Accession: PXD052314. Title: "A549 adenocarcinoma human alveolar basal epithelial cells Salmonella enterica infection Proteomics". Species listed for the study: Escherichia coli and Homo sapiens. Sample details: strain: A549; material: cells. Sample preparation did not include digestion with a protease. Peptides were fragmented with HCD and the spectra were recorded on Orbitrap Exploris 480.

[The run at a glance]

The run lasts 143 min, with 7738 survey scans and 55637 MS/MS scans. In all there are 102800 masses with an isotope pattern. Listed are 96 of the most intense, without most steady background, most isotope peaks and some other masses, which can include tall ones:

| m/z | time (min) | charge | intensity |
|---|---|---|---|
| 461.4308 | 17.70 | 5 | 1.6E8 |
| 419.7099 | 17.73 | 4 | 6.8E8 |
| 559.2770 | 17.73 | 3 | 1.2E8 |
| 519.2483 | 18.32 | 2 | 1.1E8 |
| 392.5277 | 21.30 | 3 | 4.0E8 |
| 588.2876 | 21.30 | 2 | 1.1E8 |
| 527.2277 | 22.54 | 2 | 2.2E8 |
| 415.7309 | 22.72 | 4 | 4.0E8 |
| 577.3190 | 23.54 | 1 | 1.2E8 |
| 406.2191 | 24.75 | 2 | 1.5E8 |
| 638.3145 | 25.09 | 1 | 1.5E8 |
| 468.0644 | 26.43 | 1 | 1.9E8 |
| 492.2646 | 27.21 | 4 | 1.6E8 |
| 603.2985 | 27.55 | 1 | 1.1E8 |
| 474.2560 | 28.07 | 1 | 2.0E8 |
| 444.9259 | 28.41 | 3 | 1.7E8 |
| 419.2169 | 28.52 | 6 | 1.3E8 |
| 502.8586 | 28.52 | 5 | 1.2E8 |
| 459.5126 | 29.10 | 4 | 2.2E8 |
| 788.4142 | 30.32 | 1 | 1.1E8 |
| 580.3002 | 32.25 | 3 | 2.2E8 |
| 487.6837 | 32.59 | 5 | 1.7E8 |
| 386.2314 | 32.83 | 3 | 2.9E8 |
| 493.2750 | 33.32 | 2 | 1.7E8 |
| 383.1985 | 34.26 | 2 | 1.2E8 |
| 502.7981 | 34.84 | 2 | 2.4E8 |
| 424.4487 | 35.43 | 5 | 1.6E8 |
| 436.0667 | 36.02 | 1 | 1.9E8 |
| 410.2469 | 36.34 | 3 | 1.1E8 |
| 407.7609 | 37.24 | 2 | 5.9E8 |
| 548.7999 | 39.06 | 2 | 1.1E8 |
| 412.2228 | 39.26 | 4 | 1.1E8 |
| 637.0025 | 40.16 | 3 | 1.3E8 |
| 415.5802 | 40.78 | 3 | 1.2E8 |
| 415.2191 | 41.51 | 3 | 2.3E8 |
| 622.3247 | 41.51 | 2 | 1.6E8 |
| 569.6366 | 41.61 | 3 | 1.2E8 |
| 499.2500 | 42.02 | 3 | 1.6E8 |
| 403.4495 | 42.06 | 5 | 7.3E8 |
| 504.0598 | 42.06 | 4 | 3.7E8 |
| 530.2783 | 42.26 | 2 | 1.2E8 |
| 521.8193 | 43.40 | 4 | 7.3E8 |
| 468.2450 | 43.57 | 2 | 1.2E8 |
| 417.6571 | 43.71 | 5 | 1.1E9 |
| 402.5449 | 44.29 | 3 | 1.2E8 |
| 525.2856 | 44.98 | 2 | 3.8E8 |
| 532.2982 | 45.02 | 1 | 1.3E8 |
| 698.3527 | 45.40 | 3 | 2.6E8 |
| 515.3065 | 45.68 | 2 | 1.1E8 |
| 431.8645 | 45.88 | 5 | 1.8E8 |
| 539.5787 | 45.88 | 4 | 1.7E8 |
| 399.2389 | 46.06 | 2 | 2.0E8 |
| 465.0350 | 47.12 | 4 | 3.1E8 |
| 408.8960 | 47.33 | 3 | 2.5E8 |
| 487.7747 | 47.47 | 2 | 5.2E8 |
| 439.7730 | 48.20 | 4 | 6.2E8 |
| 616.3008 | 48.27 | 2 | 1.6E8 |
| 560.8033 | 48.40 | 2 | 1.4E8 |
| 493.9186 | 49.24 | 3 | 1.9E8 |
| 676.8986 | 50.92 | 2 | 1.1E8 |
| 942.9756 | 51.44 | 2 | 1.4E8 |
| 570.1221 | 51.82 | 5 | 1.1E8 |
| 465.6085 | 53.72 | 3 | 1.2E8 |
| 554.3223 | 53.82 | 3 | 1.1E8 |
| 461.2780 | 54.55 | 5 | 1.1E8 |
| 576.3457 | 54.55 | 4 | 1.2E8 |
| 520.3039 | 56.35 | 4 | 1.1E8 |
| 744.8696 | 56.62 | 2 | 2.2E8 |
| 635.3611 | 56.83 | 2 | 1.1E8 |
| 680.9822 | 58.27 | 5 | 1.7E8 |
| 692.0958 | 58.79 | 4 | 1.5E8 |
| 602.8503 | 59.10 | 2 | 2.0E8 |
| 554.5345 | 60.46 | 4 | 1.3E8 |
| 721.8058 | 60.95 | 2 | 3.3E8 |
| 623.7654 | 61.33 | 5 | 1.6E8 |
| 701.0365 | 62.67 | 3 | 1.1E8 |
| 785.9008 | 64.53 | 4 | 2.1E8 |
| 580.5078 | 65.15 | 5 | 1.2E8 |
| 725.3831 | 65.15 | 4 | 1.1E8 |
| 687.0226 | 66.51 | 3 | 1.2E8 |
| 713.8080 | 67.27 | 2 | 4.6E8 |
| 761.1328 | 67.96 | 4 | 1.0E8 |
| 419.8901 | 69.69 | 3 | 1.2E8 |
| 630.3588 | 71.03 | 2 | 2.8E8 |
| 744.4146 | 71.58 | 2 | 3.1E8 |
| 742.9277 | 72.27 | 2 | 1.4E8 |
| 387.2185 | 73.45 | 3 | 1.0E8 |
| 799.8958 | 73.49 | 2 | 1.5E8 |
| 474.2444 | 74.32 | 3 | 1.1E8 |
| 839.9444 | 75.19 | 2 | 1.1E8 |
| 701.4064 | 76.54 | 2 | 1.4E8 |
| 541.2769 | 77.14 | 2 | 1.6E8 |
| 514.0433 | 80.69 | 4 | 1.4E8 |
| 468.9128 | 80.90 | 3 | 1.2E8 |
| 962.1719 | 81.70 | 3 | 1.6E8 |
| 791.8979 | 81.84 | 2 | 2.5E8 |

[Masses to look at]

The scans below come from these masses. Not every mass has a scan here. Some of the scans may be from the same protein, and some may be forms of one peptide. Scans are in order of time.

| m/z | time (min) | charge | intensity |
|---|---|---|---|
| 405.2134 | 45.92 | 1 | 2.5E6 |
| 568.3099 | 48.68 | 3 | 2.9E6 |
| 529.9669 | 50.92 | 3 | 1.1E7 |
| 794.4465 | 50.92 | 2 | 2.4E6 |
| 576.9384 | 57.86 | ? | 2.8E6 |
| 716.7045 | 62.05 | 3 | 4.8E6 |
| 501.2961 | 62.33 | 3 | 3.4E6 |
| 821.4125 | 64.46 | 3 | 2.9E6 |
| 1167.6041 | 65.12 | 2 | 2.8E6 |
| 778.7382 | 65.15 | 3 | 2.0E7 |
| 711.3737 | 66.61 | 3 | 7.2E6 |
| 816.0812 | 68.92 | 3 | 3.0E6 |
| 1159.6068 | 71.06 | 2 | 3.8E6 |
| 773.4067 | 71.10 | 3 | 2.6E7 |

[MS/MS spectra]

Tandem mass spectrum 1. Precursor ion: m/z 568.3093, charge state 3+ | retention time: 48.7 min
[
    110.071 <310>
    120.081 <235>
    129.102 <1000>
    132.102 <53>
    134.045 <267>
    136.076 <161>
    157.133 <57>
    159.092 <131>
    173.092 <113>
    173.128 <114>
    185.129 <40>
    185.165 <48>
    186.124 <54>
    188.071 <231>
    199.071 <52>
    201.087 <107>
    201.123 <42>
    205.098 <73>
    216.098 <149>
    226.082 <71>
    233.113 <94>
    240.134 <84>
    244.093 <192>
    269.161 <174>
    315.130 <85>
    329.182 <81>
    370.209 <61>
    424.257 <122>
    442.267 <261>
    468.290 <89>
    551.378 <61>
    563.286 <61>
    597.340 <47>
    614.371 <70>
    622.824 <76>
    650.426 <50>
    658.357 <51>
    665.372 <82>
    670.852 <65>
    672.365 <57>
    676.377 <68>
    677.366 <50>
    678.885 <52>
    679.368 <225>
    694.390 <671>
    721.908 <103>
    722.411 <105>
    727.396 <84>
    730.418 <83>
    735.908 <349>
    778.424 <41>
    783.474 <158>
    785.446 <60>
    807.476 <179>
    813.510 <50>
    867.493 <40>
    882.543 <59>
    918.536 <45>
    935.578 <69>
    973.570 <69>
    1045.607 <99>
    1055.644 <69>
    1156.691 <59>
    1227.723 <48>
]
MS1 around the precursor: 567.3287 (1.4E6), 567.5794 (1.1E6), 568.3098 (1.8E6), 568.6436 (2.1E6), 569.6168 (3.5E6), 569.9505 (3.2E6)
Proposed peptides:
  NEATGGKYVPRAILVD (prob. 99%)
From: Tubulin beta chain (TUBB, P07437)
Marked peaks: y1 at 134.045, Y immonium at 136.076, a2 at 216.098, b2-H2O at 226.082, y2 at 233.113, b2 at 244.093, b3 at 315.130, b12++ at 622.824, b13-NH3++ at 670.852, b13++ at 679.368, y14-NH3++ at 721.908, y14-NH3++ iso1 at 722.411, b14-NH3++ at 727.396, y14++ at 730.418, b14++ at 735.908, y7 at 783.474, b15++ at 785.446, y8 at 882.543, y9 at 1045.607
Probably co-isolated: AEKLPNLTHL, 2+, precursor 568.33. Ions: y1 at 132.102, b2 at 201.087, y2 at 269.161, b3 at 329.182, y3 at 370.209, b4 at 442.267, y5 at 597.340, y6 at 694.390, y7 at 807.476, b8 at 867.493

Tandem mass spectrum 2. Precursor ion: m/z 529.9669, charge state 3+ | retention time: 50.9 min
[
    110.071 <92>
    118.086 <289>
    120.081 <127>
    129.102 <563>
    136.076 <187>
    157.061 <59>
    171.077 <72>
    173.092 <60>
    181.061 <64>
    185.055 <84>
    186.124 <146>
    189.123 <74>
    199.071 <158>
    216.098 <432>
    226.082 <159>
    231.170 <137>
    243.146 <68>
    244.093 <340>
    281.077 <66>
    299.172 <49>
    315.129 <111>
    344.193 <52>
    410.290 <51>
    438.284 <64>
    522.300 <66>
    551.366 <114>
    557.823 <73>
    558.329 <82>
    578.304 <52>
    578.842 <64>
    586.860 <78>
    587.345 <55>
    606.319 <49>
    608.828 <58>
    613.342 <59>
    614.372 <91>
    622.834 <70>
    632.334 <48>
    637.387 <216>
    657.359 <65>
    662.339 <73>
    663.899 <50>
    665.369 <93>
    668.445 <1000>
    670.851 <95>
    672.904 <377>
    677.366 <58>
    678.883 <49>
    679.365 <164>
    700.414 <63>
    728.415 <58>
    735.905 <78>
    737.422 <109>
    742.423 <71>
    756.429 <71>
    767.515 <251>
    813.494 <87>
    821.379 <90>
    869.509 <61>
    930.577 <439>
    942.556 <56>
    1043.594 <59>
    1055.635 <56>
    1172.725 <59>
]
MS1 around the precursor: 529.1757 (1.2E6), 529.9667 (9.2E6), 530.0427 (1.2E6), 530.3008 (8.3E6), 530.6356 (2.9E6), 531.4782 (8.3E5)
Against scan 1, this peptide measures about 115.03 Da lighter. Recurring here: scan 1's b2, b3, b13++ and b14++. Shifted by that mass, divided by the ion's charge: scan 1's y2 to 118.086 (y1 here), y7 to 668.445 (y6 here), y8 to 767.515 (y7 here), y9 to 930.577 (y8 here), y14++ to 672.904 (y13++ here).
Proposed peptides:
  NEATGGKYVPRAILV (prob. 99%)
From: Tubulin beta chain (TUBB, P07437)
Marked peaks: y1 at 118.086, Y immonium at 136.076, internal AT at 173.092, internal GK at 186.124, a2 at 216.098, b2-H2O at 226.082, y2 at 231.170, internal GGK at 243.146, b2 at 244.093, b3 at 315.129, internal TGGK at 344.193, internal PRAI at 438.284, internal PRAIL at 551.366, b11-H2O++ at 578.304, y11++ at 586.860, y12++ at 637.387, y13-H2O++ at 663.899, y6 at 668.445, b13-NH3++ at 670.851, y13++ at 672.904, b13++ at 679.365, y14-H2O++ at 728.415, b14++ at 735.905, y14++ at 737.422, y7 at 767.515, b8 at 821.379, y8 at 930.577, y11 at 1172.725

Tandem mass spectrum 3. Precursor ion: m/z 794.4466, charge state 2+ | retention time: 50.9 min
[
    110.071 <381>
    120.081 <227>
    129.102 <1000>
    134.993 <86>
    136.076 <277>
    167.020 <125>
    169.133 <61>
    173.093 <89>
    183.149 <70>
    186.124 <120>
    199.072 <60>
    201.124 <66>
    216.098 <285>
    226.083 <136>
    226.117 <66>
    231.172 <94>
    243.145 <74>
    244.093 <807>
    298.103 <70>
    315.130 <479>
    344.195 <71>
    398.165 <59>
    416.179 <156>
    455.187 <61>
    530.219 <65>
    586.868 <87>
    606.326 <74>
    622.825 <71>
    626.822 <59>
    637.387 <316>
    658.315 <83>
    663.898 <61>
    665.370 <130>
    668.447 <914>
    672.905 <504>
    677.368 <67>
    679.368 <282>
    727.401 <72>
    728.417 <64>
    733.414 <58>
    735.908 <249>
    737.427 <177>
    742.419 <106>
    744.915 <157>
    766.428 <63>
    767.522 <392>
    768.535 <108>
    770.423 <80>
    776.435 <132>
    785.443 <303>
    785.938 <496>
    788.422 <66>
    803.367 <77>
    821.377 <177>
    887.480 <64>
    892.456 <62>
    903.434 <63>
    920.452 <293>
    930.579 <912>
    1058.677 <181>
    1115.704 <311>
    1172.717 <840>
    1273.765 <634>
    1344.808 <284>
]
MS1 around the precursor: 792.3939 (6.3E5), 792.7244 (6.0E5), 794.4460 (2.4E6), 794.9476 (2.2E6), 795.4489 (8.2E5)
The same neutral mass as scan 2, at another charge and at about the same time. Recurring here: that scan's y6, y7, y8, y11, y11++, y12++, y13++ and y14++.
Proposed peptides:
  NEATGGKYVPRAILV (prob. 99%)
From: Tubulin beta chain (TUBB, P07437)
Marked peaks: Y immonium at 136.076, internal AT at 173.093, internal GK at 186.124, a2 at 216.098, b2-H2O at 226.083, y2 at 231.172, internal GGK at 243.145, b2 at 244.093, b3-NH3 at 298.103, b3 at 315.130, internal TGGK at 344.195, b4-H2O at 398.165, b4 at 416.179, b5-H2O at 455.187, b6 at 530.219, y11++ at 586.868, b12++ at 622.825, y12++ at 637.387, b7 at 658.315, y13-H2O++ at 663.898, y6 at 668.447, y13++ at 672.905, b13++ at 679.368, b14-NH3++ at 727.401, y14-H2O++ at 728.417, b14++ at 735.908, y14++ at 737.427, y7 at 767.522, p-H2O++ at 785.443, p-NH3++ at 785.938, b8-H2O at 803.367, b8 at 821.377, a9 at 892.456, b9 at 920.452, y8 at 930.579, y9 at 1058.677, y10 at 1115.704, y11 at 1172.717, y12 at 1273.765, y13 at 1344.808

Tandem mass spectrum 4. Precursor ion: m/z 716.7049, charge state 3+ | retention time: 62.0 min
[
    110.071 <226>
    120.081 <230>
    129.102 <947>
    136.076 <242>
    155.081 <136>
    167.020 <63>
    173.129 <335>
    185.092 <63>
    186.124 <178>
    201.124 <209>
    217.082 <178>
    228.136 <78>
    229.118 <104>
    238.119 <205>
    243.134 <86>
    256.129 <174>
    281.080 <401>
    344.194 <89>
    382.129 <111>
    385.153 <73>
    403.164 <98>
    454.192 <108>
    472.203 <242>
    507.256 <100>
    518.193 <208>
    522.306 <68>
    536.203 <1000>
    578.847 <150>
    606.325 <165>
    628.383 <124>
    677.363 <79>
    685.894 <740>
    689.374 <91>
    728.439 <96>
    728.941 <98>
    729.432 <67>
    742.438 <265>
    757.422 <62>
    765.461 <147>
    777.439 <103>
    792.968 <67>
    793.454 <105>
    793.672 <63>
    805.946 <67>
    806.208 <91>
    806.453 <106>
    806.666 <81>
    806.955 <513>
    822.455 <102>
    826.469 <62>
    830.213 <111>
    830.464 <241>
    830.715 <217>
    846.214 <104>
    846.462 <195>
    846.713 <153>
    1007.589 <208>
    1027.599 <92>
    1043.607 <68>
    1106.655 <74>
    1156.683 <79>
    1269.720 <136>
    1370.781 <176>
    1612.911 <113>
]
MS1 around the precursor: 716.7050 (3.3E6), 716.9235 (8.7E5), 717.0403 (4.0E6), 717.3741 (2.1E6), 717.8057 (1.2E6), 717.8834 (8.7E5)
Proposed peptides:
  TGGKYVPRAILVDLEPGTM(+15.99)D (prob. 99%)
From: Tubulin beta chain (TUBB, P07437)
Marked peaks: Y immonium at 136.076, internal PG at 155.081, internal GK at 186.124, internal DL-CO at 201.124, y2-CH4SO at 217.082, internal DL at 229.118, internal PGT-H2O at 238.119, internal LE at 243.134, internal PGT at 256.129, y2 at 281.080, b4 at 344.194, y3 at 382.129, internal PGTM(+15.99) at 403.164, y5-CH4SO at 472.203, b5 at 507.256, y5-H2O at 518.193, b10++ at 522.306, y5 at 536.203, b11++ at 578.847, b6 at 606.325, b12++ at 628.383, b13++ at 685.894, b14++ at 742.438, b15++ at 806.955, b10 at 1043.607, b11 at 1156.683, b13 at 1370.781, b15 at 1612.911

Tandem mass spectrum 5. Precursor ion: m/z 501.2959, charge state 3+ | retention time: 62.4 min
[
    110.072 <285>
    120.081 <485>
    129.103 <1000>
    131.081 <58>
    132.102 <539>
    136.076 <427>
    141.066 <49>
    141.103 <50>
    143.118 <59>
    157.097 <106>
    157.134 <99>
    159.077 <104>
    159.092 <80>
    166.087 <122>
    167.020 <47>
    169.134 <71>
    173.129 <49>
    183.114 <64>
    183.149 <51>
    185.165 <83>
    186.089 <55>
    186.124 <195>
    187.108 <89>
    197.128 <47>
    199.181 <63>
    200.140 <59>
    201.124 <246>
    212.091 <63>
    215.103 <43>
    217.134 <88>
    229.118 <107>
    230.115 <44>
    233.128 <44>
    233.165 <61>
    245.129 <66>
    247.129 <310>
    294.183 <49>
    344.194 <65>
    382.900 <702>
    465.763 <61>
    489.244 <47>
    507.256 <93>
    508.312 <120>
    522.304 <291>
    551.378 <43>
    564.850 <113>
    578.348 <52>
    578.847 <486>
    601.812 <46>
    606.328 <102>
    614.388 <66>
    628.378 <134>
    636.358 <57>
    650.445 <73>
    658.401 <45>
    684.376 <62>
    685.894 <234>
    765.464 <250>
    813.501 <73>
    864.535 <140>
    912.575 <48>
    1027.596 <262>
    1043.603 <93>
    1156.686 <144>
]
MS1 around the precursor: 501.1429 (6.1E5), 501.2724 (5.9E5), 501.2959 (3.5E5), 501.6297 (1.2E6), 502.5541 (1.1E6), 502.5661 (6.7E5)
Against scan 4, this peptide measures about 646.23 Da lighter. Recurring here: that scan's b5, b6, b10, b10++, b11, b11++, b12++ and b13++.
Proposed peptides:
  TGGKYVPRAILVDL (prob. 99%)
From: Tubulin beta chain (TUBB, P07437)
Marked peaks: a2 at 131.081, y1 at 132.102, Y immonium at 136.076, b2-H2O at 141.066, b2 at 159.077, y2-H2O at 229.118, b5-H2O++ at 245.129, y2 at 247.129, b4 at 344.194, b9++ at 465.763, b5-H2O at 489.244, b5 at 507.256, b10++ at 522.304, b11++ at 578.847, b6 at 606.328, b12++ at 628.378, b13++ at 685.894, b10 at 1043.603, b11 at 1156.686

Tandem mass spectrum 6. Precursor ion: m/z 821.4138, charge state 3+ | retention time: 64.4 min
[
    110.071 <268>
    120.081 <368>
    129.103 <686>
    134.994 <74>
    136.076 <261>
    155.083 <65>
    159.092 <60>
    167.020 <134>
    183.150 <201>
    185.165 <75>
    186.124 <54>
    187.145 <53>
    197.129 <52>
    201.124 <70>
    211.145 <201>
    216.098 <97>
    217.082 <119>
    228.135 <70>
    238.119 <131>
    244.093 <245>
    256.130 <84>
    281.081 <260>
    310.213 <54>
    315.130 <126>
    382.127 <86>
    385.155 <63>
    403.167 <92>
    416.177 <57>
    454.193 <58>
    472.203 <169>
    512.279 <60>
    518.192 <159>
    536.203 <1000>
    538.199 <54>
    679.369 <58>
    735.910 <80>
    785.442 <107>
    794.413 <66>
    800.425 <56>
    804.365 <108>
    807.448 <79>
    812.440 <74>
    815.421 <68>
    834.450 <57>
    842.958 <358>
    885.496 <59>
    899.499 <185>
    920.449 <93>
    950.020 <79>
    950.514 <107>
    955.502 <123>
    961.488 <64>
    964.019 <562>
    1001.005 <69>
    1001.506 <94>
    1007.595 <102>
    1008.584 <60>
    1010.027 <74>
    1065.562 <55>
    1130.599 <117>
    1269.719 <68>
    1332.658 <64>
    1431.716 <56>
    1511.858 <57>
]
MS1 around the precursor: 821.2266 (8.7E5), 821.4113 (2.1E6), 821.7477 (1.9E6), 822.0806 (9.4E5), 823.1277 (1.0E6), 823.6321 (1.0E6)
Compared with scan 4, this peptide measures about 314.13 Da heavier. Shared peaks include that scan's y2, y3 and y5. Shifted by that mass, divided by the ion's charge: that scan's b6 to 920.449 (b9 here), b10++ to 679.369 (b13++ here), b11++ to 735.910 (b14++ here), b12++ to 785.442 (b15++ here), b13++ to 842.958 (b16++ here).
Proposed peptides:
  NEATGGKYVPRAILVDLEPGTM(+15.99)D (prob. 99%)
From: Tubulin beta chain (TUBB, P07437)
Marked peaks: Y immonium at 136.076, internal PG at 155.083, internal GK at 186.124, internal VP at 197.129, a2 at 216.098, y2-CH4SO at 217.082, internal PGT-H2O at 238.119, b2 at 244.093, internal PGT at 256.130, y2 at 281.081, b3 at 315.130, y3 at 382.127, internal PGTM(+15.99) at 403.167, b4 at 416.177, y5-CH4SO at 472.203, y5-H2O at 518.192, y5 at 536.203, b13++ at 679.369, b14++ at 735.910, b15++ at 785.442, b16-NH3++ at 834.450, b16++ at 842.958, b17++ at 899.499, b9 at 920.449, b18-NH3++ at 955.502, b18++ at 964.019

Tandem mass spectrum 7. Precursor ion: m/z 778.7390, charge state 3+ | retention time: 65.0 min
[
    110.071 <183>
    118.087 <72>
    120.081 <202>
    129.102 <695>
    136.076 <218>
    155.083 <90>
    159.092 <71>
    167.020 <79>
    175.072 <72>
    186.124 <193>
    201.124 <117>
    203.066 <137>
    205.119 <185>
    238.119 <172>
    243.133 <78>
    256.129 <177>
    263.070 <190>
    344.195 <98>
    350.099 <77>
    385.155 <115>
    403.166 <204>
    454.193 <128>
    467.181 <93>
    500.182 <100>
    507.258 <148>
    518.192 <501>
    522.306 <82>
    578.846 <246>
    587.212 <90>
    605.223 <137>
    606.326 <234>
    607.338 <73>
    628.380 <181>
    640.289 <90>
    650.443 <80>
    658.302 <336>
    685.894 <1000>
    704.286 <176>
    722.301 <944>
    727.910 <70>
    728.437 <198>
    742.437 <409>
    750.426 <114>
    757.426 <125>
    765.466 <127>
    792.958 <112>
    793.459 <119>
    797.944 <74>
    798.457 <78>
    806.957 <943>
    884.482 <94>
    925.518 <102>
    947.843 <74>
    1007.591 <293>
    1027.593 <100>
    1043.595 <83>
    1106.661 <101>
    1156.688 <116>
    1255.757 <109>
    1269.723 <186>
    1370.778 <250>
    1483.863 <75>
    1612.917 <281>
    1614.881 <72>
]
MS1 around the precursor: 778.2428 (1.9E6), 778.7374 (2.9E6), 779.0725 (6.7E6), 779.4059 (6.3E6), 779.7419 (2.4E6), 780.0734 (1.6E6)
Compared with scan 4, this peptide measures about 186.10 Da heavier. The peaks in common include that scan's b11, b11++, b12++, b13, b13++, b14++, b15 and b15++. Shifted by that mass: scan 4's y2 to 467.181 (y4 here), y5 to 722.301 (y7 here).
Proposed peptides:
  TGGKYVPRAILVDLEPGTM(+15.99)DSV (prob. 99%)
From: Tubulin beta chain (TUBB, P07437)
Marked peaks: y1 at 118.087, Y immonium at 136.076, internal PG at 155.083, internal DS-CO at 175.072, internal GK at 186.124, internal DS at 203.066, y2 at 205.119, internal PGT-H2O at 238.119, internal LE at 243.133, internal PGT at 256.129, internal M(+15.99)D at 263.070, b4 at 344.195, internal M(+15.99)DS at 350.099, internal PGTM(+15.99) at 403.166, y4 at 467.181, b5 at 507.258, internal PGTM(+15.99)D at 518.192, b10++ at 522.306, b11++ at 578.846, internal PGTM(+15.99)DS at 605.223, b6 at 606.326, b12++ at 628.380, y7-CH4SO at 658.302, b13++ at 685.894, y7-H2O at 704.286, y7 at 722.301, b14++ at 742.437, b15-H2O++ at 797.944, b15++ at 806.957, b18-H2O++ at 925.518, b10 at 1043.595, b11 at 1156.688, b12 at 1255.757, b13 at 1370.778, b14 at 1483.863, b15 at 1612.917

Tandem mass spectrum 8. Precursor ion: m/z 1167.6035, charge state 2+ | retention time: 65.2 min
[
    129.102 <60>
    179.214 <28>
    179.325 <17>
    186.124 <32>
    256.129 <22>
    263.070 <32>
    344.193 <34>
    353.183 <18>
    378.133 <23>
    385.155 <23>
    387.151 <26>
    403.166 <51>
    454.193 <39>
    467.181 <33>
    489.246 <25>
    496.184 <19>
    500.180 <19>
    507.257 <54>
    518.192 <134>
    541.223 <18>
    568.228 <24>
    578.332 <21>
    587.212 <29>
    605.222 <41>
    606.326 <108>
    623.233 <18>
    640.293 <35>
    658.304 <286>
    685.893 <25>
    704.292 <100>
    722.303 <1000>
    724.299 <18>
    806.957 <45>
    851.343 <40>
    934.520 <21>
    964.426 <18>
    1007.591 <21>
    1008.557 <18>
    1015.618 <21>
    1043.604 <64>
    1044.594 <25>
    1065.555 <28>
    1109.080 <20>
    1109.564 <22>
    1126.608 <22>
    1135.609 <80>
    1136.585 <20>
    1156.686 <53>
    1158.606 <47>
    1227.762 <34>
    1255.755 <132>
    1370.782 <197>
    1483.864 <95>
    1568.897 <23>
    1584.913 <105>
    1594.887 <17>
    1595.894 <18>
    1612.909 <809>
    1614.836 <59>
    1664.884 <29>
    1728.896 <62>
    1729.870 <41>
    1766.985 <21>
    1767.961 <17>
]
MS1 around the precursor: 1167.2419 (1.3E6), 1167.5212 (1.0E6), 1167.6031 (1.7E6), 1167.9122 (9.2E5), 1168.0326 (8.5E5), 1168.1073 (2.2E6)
Same neutral mass as scan 7, at another charge and at about the same time. Recurring here: that scan's b12, b13, b13++, b14, b15, b15++, y4 and y7.
Proposed peptides:
  TGGKYVPRAILVDLEPGTM(+15.99)DSV (prob. 99%)
From: Tubulin beta chain (TUBB, P07437)
Marked peaks: internal GK at 186.124, internal PGT at 256.129, internal M(+15.99)D at 263.070, b4 at 344.193, internal PGTM(+15.99) at 403.166, y4 at 467.181, b5-H2O at 489.246, b5 at 507.257, internal PGTM(+15.99)D at 518.192, y5 at 568.228, a6 at 578.332, internal PGTM(+15.99)DS at 605.222, b6 at 606.326, y7-CH4SO at 658.304, b13++ at 685.893, y7-H2O at 704.292, y7 at 722.303, b15++ at 806.957, y8 at 851.343, b18++ at 934.520, y9 at 964.426, b10 at 1043.604, b20++ at 1065.555, p-CH4SO++ at 1135.609, b11 at 1156.686, p-H2O++ at 1158.606, a12 at 1227.762, b12 at 1255.755, b13 at 1370.782, b14 at 1483.864, a15 at 1584.913, b15-H2O at 1594.887, b15-NH3 at 1595.894, b15 at 1612.909, y16-CH4SO at 1664.884, y16 at 1728.896, b17 at 1766.985

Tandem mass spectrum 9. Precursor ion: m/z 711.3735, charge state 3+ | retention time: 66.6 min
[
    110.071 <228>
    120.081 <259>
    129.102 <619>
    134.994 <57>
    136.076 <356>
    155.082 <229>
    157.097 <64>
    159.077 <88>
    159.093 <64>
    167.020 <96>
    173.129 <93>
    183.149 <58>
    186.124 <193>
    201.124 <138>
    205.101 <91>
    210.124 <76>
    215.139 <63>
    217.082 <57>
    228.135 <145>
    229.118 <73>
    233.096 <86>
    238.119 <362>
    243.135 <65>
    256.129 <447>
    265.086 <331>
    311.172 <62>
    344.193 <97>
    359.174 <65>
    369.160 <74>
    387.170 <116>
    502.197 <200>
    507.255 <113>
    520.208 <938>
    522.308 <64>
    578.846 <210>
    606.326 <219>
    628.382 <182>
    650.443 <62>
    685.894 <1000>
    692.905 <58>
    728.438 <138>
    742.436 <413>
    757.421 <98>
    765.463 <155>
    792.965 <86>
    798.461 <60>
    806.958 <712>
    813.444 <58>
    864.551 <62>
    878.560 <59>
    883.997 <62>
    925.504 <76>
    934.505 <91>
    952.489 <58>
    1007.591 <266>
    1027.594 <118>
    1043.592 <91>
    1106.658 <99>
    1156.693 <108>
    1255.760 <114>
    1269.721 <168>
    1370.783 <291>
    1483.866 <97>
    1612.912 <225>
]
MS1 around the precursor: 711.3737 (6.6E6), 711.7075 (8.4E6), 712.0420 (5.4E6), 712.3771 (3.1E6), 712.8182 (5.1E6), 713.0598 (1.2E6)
Compared with scan 4, the neutral mass is about 15.99 Da lighter. Recurring here: that scan's b11, b11++, b12++, b13, b13++, b14++, b15 and b15++. Shifted by that mass: that scan's y2 to 265.086, y5 to 520.208.
Proposed peptides:
  TGGKYVPRAILVDLEPGTMD (prob. 99%)
From: Tubulin beta chain (TUBB, P07437)
Marked peaks: Y immonium at 136.076, internal PG at 155.082, b2 at 159.077, internal GK at 186.124, internal DL-CO at 201.124, internal TM-CO at 205.101, internal LE-CO at 215.139, internal DL at 229.118, internal TM at 233.096, internal PGT-H2O at 238.119, internal LE at 243.135, internal PGT at 256.129, y2 at 265.086, b4 at 344.193, internal PGTM at 387.170, y5-H2O at 502.197, b5 at 507.255, y5 at 520.208, b10++ at 522.308, b11++ at 578.846, b6 at 606.326, b12++ at 628.382, b13++ at 685.894, b14++ at 742.436, b15++ at 806.958, b17++ at 883.997, b10 at 1043.592, b11 at 1156.693, b12 at 1255.760, b13 at 1370.783, b14 at 1483.866, b15 at 1612.912

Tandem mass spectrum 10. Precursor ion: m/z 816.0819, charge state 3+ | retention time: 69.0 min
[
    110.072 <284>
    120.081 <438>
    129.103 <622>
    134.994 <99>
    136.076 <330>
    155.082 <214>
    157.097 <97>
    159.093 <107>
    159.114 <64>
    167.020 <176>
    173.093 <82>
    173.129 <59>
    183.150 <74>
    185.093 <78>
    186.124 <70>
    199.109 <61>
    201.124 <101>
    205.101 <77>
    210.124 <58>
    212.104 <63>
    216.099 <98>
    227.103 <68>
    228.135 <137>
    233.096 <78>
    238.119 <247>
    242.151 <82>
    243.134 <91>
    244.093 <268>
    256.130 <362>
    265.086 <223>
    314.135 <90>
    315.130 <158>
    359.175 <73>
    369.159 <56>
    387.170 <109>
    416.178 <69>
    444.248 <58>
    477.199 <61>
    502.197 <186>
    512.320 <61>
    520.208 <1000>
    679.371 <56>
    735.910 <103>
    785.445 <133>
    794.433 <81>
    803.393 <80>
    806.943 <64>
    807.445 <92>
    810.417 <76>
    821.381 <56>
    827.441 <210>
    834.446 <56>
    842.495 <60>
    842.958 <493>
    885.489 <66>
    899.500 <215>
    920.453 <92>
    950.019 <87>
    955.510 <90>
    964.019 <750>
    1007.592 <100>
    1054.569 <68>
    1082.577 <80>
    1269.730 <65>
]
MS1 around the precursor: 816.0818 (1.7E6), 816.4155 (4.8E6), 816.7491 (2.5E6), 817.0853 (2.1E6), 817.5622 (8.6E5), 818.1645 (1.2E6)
Relative to scan 6, this peptide measures about 16.00 Da lighter. Shared peaks include scan 6's b4, b9, b13++, b14++, b15++, b16++, b17++ and b18++. Shifted by that mass: that scan's y2 to 265.086, y5 to 520.208.
Proposed peptides:
  NEATGGKYVPRAILVDLEPGTMD (prob. 99%)
From: Tubulin beta chain (TUBB, P07437)
Marked peaks: Y immonium at 136.076, internal PG at 155.082, internal AT at 173.093, internal GK at 186.124, internal EP-CO at 199.109, internal TM-CO at 205.101, a2 at 216.099, internal EP at 227.103, internal TM at 233.096, internal PGT-H2O at 238.119, internal LE at 243.134, b2 at 244.093, internal PGT at 256.130, y2 at 265.086, b3 at 315.130, internal PGTM at 387.170, b4 at 416.178, y5-H2O at 502.197, y5 at 520.208, b13++ at 679.371, b14++ at 735.910, b15++ at 785.445, b8 at 821.381, b16-NH3++ at 834.446, b16++ at 842.958, b17++ at 899.500, b9 at 920.453, b18-NH3++ at 955.510, b18++ at 964.019, b21-H2O++ at 1082.577

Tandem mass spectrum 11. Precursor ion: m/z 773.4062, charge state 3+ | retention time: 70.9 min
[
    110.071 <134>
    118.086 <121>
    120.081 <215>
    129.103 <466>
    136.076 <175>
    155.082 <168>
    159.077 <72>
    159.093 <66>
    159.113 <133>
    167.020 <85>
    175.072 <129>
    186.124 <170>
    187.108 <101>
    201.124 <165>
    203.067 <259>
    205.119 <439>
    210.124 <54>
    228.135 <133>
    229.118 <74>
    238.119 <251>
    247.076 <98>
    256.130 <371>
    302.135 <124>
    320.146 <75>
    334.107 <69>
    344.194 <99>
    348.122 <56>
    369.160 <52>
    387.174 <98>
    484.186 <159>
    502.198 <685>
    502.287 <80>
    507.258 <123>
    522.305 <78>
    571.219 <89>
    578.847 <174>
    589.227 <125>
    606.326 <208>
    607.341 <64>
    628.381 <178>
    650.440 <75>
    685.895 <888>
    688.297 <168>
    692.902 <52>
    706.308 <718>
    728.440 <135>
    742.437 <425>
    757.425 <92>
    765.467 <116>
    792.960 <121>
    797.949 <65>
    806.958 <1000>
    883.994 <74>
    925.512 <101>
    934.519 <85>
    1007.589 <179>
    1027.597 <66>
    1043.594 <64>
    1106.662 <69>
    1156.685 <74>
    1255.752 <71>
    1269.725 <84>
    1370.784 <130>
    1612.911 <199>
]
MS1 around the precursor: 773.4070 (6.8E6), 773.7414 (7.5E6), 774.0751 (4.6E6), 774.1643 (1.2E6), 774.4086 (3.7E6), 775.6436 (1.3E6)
Against scan 8, the neutral mass is about 16.00 Da lighter. Recurring here: scan 8's b10, b11, b12, b13, b13++, b15, b15++ and b18++. Shifted by that mass: scan 8's y7 to 706.308.
Proposed peptides:
  TGGKYVPRAILVDLEPGTMDSV (prob. 99%)
From: Tubulin beta chain (TUBB, P07437)
Marked peaks: y1 at 118.086, Y immonium at 136.076, internal PG at 155.082, b2 at 159.077, internal DS-CO at 175.072, internal GK at 186.124, y2-H2O at 187.108, internal DL-CO at 201.124, internal DS at 203.067, y2 at 205.119, internal DL at 229.118, internal PGT-H2O at 238.119, internal MD at 247.076, internal PGT at 256.130, y3-H2O at 302.135, y3 at 320.146, internal MDS at 334.107, b4 at 344.194, internal TMD at 348.122, internal PGTM at 387.174, internal PGTMD at 502.198, b5 at 507.258, b10++ at 522.305, b11++ at 578.847, internal PGTMDS at 589.227, b6 at 606.326, b12++ at 628.381, internal PRAILV at 650.440, b13++ at 685.895, y7-H2O at 688.297, y7 at 706.308, b14++ at 742.437, b15-H2O++ at 797.949, b15++ at 806.958, b17++ at 883.994, b18-H2O++ at 925.512, b18++ at 934.519, b10 at 1043.594, b11 at 1156.685, b12 at 1255.752, b13 at 1370.784, b15 at 1612.911

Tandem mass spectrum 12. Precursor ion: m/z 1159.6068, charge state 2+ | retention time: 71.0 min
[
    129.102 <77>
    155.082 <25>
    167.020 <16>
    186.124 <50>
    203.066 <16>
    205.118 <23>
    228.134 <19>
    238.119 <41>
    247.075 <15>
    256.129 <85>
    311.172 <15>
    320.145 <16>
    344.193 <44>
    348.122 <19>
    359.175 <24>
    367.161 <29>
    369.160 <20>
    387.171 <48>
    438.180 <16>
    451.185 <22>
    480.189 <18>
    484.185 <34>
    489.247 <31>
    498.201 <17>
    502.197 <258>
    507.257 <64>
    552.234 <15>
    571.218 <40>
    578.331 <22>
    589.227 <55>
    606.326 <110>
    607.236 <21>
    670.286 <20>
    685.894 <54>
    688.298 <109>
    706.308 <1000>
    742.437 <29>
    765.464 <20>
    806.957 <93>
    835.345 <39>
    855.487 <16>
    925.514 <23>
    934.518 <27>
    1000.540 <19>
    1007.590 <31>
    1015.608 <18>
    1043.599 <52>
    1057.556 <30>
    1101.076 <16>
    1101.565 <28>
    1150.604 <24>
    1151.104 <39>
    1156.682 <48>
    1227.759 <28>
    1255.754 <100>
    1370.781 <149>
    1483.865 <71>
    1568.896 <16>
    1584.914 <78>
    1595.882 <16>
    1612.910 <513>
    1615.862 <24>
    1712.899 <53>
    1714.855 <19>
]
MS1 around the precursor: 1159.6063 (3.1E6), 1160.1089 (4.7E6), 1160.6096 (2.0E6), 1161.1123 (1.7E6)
The same neutral mass as scan 11, in a different charge state and at about the same time. The peaks in common include scan 11's b13++, b14++, b15, b15++, b18++, y2, y3 and y7.
Proposed peptides:
  TGGKYVPRAILVDLEPGTMDSV (prob. 99%)
From: Tubulin beta chain (TUBB, P07437)
Marked peaks: internal PG at 155.082, internal GK at 186.124, internal DS at 203.066, y2 at 205.118, internal PGT-H2O at 238.119, internal MD at 247.075, internal PGT at 256.129, y3 at 320.145, b4 at 344.193, internal TMD at 348.122, internal PGTM at 387.171, y4 at 451.185, b5-H2O at 489.247, internal PGTMD at 502.197, b5 at 507.257, y5 at 552.234, a6 at 578.331, internal PGTMDS at 589.227, b6 at 606.326, b13++ at 685.894, y7-H2O at 688.298, y7 at 706.308, b14++ at 742.437, b15++ at 806.957, y8 at 835.345, b16++ at 855.487, b18-H2O++ at 925.514, b18++ at 934.518, a10 at 1015.608, b10 at 1043.599, b20++ at 1057.556, b21++ at 1101.076, p-H2O++ at 1150.604, p-NH3++ at 1151.104, b11 at 1156.682, a12 at 1227.759, b12 at 1255.754, b13 at 1370.781, b14 at 1483.865, a15 at 1584.914, b15-NH3 at 1595.882, b15 at 1612.910, y16 at 1712.899

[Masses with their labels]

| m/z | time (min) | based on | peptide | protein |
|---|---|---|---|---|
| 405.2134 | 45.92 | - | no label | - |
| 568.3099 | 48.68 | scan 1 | NEATGGKYVPRAILVD | TUBB |
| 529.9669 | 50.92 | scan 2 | NEATGGKYVPRAILV | TUBB |
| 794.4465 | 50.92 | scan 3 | NEATGGKYVPRAILV | TUBB |
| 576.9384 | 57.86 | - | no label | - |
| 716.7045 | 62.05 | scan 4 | TGGKYVPRAILVDLEPGTM(+15.99)D | TUBB |
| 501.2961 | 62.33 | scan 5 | TGGKYVPRAILVDL | TUBB |
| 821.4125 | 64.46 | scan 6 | NEATGGKYVPRAILVDLEPGTM(+15.99)D | TUBB |
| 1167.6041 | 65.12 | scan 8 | TGGKYVPRAILVDLEPGTM(+15.99)DSV | TUBB |
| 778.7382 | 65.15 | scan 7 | TGGKYVPRAILVDLEPGTM(+15.99)DSV | TUBB |
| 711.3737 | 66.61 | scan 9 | TGGKYVPRAILVDLEPGTMD | TUBB |
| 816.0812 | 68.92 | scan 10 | NEATGGKYVPRAILVDLEPGTMD | TUBB |
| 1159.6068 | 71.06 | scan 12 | TGGKYVPRAILVDLEPGTMDSV | TUBB |
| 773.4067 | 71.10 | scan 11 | TGGKYVPRAILVDLEPGTMDSV | TUBB |

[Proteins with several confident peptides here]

- Scans 1, 2, 3, 4, 5, 6, 7, 8, 9, 10, 11 and 12: 6 peptides of Tubulin beta chain (TUBB, P07437). These scans cover residues 52-76 of its 444 residues.